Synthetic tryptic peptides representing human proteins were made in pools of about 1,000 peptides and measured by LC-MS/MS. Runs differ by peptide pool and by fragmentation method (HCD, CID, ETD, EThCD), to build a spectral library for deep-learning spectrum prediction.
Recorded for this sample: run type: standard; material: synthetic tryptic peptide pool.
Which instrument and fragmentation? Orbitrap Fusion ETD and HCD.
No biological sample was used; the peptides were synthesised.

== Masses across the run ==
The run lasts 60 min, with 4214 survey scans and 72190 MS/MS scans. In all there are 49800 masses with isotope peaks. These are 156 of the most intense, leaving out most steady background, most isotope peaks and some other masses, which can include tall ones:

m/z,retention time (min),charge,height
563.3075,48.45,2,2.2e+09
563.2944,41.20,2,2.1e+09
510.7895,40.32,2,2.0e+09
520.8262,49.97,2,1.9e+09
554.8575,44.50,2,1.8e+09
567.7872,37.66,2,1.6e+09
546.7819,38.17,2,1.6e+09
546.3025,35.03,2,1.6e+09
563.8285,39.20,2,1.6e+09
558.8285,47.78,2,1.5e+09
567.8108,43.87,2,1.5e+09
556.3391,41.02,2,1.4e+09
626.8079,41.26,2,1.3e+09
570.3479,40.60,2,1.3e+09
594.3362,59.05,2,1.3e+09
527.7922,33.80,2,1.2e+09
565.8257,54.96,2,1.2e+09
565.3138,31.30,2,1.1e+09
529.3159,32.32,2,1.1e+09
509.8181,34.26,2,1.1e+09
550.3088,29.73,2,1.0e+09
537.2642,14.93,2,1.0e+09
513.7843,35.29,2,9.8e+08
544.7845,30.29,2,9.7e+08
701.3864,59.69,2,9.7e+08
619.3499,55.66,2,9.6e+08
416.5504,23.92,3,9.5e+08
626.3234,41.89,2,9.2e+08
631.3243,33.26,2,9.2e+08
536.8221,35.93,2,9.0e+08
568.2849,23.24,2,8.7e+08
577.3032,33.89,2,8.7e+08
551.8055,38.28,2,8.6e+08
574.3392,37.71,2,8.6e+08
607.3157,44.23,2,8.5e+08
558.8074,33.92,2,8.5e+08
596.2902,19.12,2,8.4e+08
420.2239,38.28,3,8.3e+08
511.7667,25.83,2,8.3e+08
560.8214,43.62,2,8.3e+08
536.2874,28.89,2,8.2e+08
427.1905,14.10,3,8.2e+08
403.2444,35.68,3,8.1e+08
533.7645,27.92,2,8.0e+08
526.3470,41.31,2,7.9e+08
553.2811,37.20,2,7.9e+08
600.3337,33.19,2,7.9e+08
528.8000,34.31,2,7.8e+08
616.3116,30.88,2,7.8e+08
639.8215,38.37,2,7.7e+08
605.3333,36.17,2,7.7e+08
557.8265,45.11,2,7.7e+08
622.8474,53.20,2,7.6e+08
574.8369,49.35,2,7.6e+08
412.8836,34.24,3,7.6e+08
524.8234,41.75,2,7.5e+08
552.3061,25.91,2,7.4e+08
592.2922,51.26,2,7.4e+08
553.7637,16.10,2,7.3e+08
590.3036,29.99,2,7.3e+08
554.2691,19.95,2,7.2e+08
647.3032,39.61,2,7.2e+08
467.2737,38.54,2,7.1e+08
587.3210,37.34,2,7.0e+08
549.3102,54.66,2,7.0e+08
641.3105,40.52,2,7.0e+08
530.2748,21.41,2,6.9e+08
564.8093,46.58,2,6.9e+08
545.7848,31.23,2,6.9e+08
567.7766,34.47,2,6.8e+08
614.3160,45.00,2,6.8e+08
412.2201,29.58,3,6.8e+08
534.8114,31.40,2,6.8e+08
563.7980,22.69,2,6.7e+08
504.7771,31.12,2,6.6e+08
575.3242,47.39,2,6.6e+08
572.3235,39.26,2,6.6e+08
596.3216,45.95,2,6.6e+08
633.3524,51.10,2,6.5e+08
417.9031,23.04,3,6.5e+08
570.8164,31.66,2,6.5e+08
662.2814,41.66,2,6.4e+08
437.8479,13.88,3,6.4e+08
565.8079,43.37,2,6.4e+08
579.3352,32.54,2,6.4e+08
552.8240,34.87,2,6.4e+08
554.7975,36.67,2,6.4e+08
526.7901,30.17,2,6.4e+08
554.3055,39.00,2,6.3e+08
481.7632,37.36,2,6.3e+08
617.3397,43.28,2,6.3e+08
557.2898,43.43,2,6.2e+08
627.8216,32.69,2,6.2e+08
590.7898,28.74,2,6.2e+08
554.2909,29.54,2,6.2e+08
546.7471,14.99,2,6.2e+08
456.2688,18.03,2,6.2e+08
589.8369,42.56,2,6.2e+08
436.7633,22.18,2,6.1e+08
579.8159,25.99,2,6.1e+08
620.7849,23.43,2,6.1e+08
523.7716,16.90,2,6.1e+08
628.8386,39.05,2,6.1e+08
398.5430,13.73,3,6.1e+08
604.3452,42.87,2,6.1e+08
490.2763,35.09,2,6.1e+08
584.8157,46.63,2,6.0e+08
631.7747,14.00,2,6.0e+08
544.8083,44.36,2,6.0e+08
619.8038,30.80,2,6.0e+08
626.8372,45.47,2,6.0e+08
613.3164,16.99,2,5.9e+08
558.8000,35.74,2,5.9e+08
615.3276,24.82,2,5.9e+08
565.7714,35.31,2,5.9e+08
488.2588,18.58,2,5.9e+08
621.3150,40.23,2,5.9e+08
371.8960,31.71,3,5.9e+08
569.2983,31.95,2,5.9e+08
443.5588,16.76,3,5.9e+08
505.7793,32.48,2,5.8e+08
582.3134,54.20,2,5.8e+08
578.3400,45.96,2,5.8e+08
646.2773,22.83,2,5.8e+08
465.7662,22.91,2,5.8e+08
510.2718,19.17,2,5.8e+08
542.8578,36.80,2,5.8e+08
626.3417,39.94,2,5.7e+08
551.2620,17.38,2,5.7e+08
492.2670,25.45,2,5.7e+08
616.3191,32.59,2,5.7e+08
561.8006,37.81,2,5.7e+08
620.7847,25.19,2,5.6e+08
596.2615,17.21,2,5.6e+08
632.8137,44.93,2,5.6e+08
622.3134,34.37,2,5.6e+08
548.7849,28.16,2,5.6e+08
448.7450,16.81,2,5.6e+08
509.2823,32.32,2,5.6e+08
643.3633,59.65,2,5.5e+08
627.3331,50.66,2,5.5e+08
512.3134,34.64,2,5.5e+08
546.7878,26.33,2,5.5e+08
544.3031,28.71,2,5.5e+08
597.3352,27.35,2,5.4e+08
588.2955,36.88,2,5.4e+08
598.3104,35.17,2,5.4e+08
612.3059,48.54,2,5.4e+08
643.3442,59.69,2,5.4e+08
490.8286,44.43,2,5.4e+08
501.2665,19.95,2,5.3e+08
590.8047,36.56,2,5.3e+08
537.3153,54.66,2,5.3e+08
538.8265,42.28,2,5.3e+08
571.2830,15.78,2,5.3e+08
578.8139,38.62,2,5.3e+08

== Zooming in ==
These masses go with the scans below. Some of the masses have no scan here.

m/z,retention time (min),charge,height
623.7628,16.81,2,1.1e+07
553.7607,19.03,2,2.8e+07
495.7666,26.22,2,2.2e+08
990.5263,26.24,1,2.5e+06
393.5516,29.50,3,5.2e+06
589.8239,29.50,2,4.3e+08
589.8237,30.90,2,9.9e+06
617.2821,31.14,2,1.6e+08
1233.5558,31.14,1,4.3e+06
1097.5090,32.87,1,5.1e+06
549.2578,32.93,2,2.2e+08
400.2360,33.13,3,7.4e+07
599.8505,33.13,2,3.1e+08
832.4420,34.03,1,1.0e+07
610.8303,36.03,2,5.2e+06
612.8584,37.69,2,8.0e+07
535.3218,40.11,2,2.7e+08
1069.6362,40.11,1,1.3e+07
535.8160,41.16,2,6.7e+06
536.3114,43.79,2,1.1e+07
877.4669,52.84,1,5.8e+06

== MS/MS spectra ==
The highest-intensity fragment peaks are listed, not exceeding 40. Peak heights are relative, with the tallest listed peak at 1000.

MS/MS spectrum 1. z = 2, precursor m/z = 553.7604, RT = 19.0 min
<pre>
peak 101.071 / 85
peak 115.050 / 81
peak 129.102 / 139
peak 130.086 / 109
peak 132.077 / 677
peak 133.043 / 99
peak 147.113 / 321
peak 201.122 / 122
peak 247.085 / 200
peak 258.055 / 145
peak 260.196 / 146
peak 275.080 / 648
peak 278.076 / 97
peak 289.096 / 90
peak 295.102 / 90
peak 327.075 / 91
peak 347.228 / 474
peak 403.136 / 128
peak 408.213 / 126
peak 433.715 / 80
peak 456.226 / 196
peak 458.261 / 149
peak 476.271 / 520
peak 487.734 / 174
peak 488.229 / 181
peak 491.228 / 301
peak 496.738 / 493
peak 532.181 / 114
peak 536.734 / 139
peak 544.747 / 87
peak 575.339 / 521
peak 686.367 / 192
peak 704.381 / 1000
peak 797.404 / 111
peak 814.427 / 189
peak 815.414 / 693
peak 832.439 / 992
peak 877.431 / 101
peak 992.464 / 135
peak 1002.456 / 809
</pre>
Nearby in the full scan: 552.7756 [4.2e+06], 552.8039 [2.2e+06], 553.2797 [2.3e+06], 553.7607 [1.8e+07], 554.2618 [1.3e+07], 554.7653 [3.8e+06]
Possible identities:
* NC(cam)QEVESLK - 99%
Fragment matches:
imm. Q	101.071
y1-H2O	129.102
y1-NH3	130.086
imm. C(cam)	133.043
y1	147.113
internal-SL	201.122
a2	247.085
b2-NH3	258.055
y2	260.196
b2	275.080
internal-C(cam)Q	289.096
y3	347.228
b3	403.136
y7-NH3(2+)	408.213
y4-H2O	458.261
y4	476.271
y8-H2O(2+)	487.734
y8-NH3(2+)	488.229
y8(2+)	496.738
b4	532.181
y5	575.339
y6-H2O	686.367
y6	704.381
y7-H2O	814.427
y7-NH3	815.414
y7	832.439
y8	992.464

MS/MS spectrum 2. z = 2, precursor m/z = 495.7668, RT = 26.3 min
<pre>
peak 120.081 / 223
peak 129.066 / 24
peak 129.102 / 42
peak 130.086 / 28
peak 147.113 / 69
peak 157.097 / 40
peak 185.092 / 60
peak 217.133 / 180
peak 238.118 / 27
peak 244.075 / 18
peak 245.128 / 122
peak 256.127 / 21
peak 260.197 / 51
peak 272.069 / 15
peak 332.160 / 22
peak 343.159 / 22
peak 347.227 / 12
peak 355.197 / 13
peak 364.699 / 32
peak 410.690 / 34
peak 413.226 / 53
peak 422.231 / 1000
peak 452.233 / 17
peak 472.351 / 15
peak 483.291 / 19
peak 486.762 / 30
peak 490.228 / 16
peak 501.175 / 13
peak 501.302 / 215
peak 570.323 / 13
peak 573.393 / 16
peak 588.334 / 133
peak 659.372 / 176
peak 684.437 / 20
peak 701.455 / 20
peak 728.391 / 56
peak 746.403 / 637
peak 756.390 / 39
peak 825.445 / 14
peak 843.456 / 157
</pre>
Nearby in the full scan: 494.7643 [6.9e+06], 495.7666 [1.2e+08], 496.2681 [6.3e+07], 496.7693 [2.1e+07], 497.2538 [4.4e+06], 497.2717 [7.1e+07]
Possible identities:
* FPSASPGSLK - 99%
Fragment matches:
imm. F	120.081
y1-H2O	129.102
y1-NH3	130.086
y1	147.113
internal-PS-CO	157.097
internal-PS	185.092
a2	217.133
internal-PSA-H2O	238.118
b2	245.128
internal-PSA	256.127
y2	260.197
b3	332.160
internal-PSAS	343.159
y3	347.227
internal-PGSL	355.197
y8-H2O(2+)	364.699
y9-H2O(2+)	413.226
y9(2+)	422.231
y5-H2O	483.291
p-H2O(2+)	486.762
b5	490.228
y5	501.302
y6-H2O	570.323
y6	588.334
y7	659.372
y8-H2O	728.391
y8	746.403
y9-H2O	825.445
y9	843.456

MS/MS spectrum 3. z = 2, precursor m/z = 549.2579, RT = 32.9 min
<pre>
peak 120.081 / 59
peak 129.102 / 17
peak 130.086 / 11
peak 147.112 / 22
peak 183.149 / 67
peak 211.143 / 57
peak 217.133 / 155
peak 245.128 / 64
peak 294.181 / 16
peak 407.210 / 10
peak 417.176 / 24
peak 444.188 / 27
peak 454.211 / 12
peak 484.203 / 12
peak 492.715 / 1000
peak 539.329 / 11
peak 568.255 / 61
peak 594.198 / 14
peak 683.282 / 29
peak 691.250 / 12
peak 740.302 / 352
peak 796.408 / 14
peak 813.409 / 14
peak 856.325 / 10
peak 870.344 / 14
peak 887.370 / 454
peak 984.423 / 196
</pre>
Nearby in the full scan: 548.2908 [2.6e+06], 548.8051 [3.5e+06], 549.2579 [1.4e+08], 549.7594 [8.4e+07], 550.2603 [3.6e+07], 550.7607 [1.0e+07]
Possible identities:
* IPFGDNC(cam)FK - 99%
Fragment matches:
imm. F	120.081
y1-H2O	129.102
y1-NH3	130.086
y1	147.112
a2	183.149
b2	211.143
internal-PF-CO	217.133
internal-PF	245.128
y2	294.181
internal-PFGD	417.176
y7(2+)	444.188
y3	454.211
y8-NH3(2+)	484.203
y8(2+)	492.715
y4	568.255
y5	683.282
internal-PFGDNC(cam)	691.250
y6	740.302
y7-NH3	870.344
y7	887.370
y8	984.423

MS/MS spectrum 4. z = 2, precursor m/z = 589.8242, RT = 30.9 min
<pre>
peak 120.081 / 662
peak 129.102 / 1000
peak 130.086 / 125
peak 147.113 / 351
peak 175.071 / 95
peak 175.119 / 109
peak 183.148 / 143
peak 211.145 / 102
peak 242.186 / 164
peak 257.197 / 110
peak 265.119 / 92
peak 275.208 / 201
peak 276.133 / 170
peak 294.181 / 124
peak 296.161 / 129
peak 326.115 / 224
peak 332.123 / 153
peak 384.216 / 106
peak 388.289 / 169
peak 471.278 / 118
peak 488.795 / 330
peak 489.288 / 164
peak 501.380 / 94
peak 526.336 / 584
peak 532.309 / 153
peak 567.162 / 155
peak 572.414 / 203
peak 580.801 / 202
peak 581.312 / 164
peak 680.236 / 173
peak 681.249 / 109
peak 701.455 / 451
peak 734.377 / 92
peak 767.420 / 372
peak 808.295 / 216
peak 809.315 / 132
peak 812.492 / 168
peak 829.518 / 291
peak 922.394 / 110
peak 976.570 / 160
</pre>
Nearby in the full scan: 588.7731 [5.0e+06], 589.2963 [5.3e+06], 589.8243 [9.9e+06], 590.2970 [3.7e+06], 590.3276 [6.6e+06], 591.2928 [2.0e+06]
Possible identities:
* DSFQEAILKK - 99%
Fragment matches:
imm. F	120.081
y1-H2O	129.102
y1-NH3	130.086
y1	147.113
a2	175.071
internal-LK	242.186
y2-H2O	257.197
y2	275.208
internal-FQ	276.133
b3-H2O	332.123
y3	388.289
y8(2+)	488.795
y4	501.380
y9(2+)	532.309
y5	572.414
p-NH3(2+)	581.312
y6	701.455
y7-NH3	812.492
y7	829.518
y8	976.570

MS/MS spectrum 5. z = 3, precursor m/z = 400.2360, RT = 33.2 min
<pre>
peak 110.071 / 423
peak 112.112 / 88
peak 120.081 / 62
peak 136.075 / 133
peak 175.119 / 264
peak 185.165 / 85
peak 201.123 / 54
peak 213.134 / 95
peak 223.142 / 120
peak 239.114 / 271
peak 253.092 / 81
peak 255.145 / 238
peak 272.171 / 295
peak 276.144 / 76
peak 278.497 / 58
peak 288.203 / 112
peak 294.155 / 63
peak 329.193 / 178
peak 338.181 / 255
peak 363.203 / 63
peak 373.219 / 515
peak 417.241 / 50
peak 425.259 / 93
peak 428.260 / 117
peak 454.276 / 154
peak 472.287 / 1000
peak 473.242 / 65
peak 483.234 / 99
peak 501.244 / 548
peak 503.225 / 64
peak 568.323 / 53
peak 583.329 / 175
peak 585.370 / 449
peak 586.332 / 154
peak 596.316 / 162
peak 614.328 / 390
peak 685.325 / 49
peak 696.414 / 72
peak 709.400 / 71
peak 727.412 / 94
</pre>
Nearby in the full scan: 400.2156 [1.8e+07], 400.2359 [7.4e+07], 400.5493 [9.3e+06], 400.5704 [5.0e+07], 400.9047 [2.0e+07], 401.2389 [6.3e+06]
Possible identities:
* HTVYLLVTPR - 99%
Fragment matches:
imm. H	110.071
imm. Y	136.075
y1	175.119
internal-TV	201.123
b2	239.114
y2-NH3	255.145
y2	272.171
b3	338.181
y3	373.219
y4-H2O	454.276
y4	472.287
b4-H2O	483.234
b4	501.244
y5	585.370
a5	586.332
b5-H2O	596.316
b5	614.328
b6-H2O	709.400
b6	727.412

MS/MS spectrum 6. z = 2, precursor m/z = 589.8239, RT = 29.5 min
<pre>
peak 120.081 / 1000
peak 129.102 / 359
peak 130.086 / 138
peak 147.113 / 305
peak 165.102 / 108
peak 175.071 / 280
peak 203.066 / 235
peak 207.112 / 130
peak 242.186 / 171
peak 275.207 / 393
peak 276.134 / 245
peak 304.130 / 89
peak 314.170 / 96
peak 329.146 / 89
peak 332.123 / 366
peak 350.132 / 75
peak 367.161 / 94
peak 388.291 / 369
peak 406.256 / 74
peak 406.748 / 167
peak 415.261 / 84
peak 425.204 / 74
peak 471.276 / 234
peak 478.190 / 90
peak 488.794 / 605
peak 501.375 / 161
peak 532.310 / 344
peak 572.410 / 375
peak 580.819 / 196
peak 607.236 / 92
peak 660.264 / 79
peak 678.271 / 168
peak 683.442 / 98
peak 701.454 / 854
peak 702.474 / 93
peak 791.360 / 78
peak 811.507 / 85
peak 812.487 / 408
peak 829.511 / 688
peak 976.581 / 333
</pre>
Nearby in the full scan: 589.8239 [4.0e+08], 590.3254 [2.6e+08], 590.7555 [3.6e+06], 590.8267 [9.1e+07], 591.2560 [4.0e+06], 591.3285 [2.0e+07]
The same precursor as scan 4. Recurring here: scan 4's y3, y4, y5, y6, y7, y8, y8(2+) and y9(2+).
Possible identities:
* DSFQEAILKK - 99%
Fragment matches:
imm. F	120.081
y1-H2O	129.102
y1-NH3	130.086
y1	147.113
a2	175.071
b2	203.066
internal-LK	242.186
y2	275.207
internal-FQ	276.134
internal-EAI	314.170
internal-QEA	329.146
b3-H2O	332.123
b3	350.132
y3	388.291
y7-H2O(2+)	406.256
y7-NH3(2+)	406.748
y7(2+)	415.261
b4	478.190
y8(2+)	488.794
y4	501.375
y9(2+)	532.310
y5	572.410
p-H2O(2+)	580.819
b5	607.236
b6-H2O	660.264
b6	678.271
y6-H2O	683.442
y6	701.454
b7	791.360
y7-H2O	811.507
y7-NH3	812.487
y7	829.511
y8	976.581

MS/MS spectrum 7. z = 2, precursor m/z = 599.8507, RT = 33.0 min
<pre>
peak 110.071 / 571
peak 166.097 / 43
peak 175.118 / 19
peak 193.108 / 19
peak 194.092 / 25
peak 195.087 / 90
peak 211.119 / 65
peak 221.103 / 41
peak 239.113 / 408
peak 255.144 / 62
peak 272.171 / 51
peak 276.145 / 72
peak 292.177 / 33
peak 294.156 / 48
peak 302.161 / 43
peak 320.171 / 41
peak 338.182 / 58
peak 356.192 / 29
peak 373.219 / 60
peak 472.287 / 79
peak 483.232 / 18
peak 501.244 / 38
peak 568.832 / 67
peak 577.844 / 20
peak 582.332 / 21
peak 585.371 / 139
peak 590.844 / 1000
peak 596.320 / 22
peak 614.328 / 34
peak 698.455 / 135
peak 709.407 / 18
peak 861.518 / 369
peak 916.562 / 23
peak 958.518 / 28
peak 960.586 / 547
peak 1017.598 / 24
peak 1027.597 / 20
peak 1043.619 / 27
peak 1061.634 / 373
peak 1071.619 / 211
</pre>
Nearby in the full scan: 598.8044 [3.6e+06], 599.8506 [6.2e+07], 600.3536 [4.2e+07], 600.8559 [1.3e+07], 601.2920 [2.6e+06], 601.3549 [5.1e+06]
Same neutral mass as scan 5, in a different charge state and at about the same time. Recurring here: that scan's b3, b4, b5, y1, y2, y3, y4 and y5.
Possible identities:
* HTVYLLVTPR - 99%
Fragment matches:
imm. H	110.071
y1	175.118
a2	211.119
b2-H2O	221.103
b2	239.113
y2-NH3	255.144
y2	272.171
b3-H2O	320.171
b3	338.182
y3-NH3	356.192
y3	373.219
y4	472.287
b4-H2O	483.232
b4	501.244
y5	585.371
p-H2O(2+)	590.844
b5-H2O	596.320
b5	614.328
y6	698.455
b6-H2O	709.407
y7	861.518
y8	960.586
y9-H2O	1043.619
y9	1061.634

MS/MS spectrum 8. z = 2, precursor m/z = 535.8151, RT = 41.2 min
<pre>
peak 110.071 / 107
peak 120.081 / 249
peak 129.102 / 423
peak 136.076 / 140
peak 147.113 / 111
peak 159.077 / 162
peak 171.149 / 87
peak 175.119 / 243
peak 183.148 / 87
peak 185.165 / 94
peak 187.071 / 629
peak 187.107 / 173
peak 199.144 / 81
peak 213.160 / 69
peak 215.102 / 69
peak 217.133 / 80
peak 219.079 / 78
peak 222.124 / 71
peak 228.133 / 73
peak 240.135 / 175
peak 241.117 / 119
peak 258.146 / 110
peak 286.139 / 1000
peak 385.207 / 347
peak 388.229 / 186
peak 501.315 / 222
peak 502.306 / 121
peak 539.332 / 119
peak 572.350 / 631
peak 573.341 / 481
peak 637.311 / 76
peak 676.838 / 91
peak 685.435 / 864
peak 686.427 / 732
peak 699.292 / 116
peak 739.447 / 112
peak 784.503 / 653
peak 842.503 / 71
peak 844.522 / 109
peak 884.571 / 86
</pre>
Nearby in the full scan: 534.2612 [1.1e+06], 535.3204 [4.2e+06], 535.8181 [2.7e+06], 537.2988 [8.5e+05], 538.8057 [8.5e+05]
Possible identities:
* DAVVIALVNR selected as M+1 - 35%
* DAVVIALVN(deam)R - 25%
* anything else - 40%
A deamidated peptide is hard to tell from a heavier isotope of the unmodified one.
Fragment matches under the best match:
a2	159.077
internal-VV-CO	171.149
y1	175.119
internal-VI-CO	185.165
b2	187.071
internal-VV	199.144
internal-VI	213.160
a3	258.146
b3	286.139
b4	385.207
y3	388.229
y4	501.315
y5	572.350
y6	685.435
y6+i	686.427
y7	784.503

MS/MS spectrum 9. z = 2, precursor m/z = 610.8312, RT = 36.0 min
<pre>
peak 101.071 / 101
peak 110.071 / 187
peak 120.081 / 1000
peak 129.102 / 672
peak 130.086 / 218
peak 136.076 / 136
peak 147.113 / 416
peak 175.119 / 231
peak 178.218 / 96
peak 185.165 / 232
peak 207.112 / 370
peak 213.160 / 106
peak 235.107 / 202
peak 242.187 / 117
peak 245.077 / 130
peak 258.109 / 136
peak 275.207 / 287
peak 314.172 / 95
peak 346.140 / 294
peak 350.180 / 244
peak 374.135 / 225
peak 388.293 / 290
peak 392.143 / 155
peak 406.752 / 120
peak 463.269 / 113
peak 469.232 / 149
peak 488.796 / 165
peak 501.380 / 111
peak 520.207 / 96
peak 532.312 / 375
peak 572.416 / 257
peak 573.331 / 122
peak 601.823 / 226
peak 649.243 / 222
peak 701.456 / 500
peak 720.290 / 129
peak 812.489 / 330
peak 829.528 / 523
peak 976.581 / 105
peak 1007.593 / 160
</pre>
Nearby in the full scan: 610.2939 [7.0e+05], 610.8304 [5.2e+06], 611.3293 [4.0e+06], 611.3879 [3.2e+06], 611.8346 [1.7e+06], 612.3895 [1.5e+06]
Compared with scan 4, the neutral mass is about 42.01 Da heavier. Shared peaks include scan 4's y3, y4, y5, y6, y7, y8, y8(2+) and y9(2+).
Possible identities:
* (ac)-DSFQEAILKK - 90%
Fragment matches:
imm. Q	101.071
imm. F	120.081
y1-H2O	129.102
y1-NH3	130.086
y1	147.113
internal-SF-CO	207.112
internal-SF	235.107
internal-LK	242.187
b2	245.077
internal-QE	258.109
y2	275.207
internal-EAI	314.172
b3-H2O	374.135
y3	388.293
b3	392.143
y7-NH3(2+)	406.752
y8(2+)	488.796
y4	501.380
b4	520.207
y9(2+)	532.312
y5	572.416
p-H2O(2+)	601.823
b5	649.243
y6	701.456
b6	720.290
y7-NH3	812.489
y7	829.528
y8	976.581

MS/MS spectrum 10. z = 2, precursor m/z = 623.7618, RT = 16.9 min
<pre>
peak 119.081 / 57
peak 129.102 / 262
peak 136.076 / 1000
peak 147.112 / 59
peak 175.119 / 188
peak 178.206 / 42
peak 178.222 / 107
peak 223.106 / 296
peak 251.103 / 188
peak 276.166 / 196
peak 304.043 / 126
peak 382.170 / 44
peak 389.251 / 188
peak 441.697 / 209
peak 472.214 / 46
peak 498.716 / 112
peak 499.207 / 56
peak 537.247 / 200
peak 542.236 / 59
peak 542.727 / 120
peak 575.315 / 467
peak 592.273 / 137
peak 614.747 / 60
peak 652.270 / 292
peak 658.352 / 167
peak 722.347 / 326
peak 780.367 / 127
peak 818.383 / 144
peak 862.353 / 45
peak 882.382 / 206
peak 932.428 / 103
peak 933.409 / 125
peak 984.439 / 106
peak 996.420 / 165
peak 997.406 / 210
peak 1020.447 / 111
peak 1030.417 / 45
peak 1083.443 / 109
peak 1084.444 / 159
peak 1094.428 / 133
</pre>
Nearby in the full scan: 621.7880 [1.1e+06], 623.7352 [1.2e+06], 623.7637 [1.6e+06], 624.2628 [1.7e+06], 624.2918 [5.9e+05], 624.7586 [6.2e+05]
Possible identities:
* YSNC(cam)M(ox)GEITR - 99%
Fragment matches:
imm. Y	136.076
y1	175.119
a2	223.106
b2	251.103
y2	276.166
y3	389.251
y7(2+)	441.697
y8(2+)	498.716
y9(2+)	542.236
y5	575.315
p-H2O(2+)	614.747
y6-CH4SO	658.352
y6	722.347
y7-CH4SO	818.383
y7	882.382
y8-CH4SO	932.428
y8	996.420
y9	1083.443

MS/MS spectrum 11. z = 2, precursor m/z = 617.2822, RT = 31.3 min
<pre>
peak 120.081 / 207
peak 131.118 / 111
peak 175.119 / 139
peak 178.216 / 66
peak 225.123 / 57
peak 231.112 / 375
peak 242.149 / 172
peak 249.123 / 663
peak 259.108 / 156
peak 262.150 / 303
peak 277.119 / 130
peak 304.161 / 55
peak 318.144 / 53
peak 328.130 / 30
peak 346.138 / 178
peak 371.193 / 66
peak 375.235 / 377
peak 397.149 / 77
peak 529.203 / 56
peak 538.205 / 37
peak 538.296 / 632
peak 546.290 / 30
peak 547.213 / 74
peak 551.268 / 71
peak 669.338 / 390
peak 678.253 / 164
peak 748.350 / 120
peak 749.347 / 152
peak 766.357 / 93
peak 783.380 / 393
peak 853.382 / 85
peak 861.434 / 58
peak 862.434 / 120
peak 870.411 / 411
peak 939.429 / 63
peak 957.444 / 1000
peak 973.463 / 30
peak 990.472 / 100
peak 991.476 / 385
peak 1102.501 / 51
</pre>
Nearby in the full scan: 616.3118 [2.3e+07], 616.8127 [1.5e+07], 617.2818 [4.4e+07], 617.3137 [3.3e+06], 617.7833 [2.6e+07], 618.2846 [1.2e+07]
Possible identities:
* EFSSNMYLSR - 99%
Fragment matches:
imm. F	120.081
y1	175.119
a2	249.123
b2-H2O	259.108
y2	262.150
b2	277.119
b3-H2O	346.138
y3	375.235
y4	538.296
b5-H2O	547.213
y5	669.338
b6-H2O	678.253
y6-NH3	766.357
y6	783.380
y7-NH3	853.382
y7	870.411
y8-H2O	939.429
y8	957.444
Probably co-isolated: LQELSDLEER, 2+, precursor 616.31. Ions: b2 242.149, y2 304.161, b3 371.193, y4 546.290, y6 748.350, y7 861.434, y8 990.472

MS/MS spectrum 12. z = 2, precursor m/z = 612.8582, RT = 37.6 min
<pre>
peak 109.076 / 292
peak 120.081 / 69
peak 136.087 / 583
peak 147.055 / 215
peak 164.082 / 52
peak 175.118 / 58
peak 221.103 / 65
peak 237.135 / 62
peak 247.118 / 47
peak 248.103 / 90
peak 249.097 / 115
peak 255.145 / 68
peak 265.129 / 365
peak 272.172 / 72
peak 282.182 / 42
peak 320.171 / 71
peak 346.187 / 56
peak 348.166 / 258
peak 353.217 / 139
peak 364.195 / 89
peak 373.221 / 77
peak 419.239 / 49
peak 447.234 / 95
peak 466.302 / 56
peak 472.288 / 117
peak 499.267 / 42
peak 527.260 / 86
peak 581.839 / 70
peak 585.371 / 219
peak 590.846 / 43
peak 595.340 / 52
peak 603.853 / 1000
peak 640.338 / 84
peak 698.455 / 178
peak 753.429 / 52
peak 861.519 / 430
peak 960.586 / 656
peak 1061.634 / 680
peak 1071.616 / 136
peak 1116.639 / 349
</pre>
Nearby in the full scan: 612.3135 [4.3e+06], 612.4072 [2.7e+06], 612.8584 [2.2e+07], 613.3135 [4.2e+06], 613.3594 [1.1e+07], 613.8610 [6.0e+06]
Compared with scan 7, the neutral mass is about 26.02 Da heavier. Recurring here: that scan's y2, y3, y4, y5, y6, y7, y8 and y9. Shifted by that mass: scan 7's b2 to 265.129, b3 to 364.195, b4 to 527.260, b5 to 640.338.
Possible identities:
* (+26)-HTVYLLVTPR - 85%
* anything else - 15%
Fragment matches:
a1	136.087
b1	164.082
y1	175.118
a2	237.135
b2-H2O	247.118
y2-NH3	255.145
b2	265.129
y2	272.172
b3-H2O	346.187
b3	364.195
y3	373.221
y4	472.288
a4	499.267
b4	527.260
y5	585.371
p-H2O(2+)	603.853
b5	640.338
y6	698.455
b6	753.429
y7	861.519
y8	960.586
y9	1061.634

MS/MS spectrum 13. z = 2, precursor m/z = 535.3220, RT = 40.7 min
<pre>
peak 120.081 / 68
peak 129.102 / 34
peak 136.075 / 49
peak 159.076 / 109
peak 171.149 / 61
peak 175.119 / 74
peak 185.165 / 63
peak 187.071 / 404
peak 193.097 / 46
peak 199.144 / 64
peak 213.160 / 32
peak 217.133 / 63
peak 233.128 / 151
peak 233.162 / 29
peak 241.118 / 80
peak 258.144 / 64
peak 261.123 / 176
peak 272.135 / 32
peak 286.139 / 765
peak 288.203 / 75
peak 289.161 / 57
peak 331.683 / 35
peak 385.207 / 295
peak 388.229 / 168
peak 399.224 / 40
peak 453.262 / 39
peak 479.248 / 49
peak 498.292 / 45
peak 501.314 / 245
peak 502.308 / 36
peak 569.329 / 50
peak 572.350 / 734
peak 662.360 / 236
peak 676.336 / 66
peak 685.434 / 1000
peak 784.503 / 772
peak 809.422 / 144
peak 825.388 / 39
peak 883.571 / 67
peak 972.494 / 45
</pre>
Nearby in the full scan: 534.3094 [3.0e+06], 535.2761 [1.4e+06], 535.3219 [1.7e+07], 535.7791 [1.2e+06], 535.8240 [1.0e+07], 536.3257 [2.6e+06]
Possible identities:
* DAVVIALVNR - 99%
Fragment matches:
a2	159.076
internal-VV-CO	171.149
y1	175.119
internal-VI-CO	185.165
b2	187.071
internal-VV	199.144
internal-VI	213.160
a3	258.144
y2-NH3	272.135
b3	286.139
y2	289.161
b4	385.207
y3	388.229
b5	498.292
y4	501.314
b6	569.329
y5	572.350
y6	685.434
y7	784.503
y8	883.571

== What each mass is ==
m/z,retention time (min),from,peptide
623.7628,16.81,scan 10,YSNC(cam)M(ox)GEITR
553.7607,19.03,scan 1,NC(cam)QEVESLK
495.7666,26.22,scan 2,FPSASPGSLK
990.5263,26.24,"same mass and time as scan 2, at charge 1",FPSASPGSLK
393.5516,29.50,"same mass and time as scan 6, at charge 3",DSFQEAILKK
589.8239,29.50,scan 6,DSFQEAILKK
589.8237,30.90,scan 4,DSFQEAILKK
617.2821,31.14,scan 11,EFSSNMYLSR
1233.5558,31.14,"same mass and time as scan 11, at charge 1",EFSSNMYLSR
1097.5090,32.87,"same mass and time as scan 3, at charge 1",IPFGDNC(cam)FK
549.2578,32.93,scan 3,IPFGDNC(cam)FK
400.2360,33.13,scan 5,HTVYLLVTPR
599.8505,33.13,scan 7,HTVYLLVTPR
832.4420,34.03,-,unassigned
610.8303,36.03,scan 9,(ac)-DSFQEAILKK
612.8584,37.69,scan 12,(+26)-HTVYLLVTPR
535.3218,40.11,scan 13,DAVVIALVNR
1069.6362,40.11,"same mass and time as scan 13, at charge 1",DAVVIALVNR
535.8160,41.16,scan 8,DAVVIALVNR selected as M+1 (only a guess)
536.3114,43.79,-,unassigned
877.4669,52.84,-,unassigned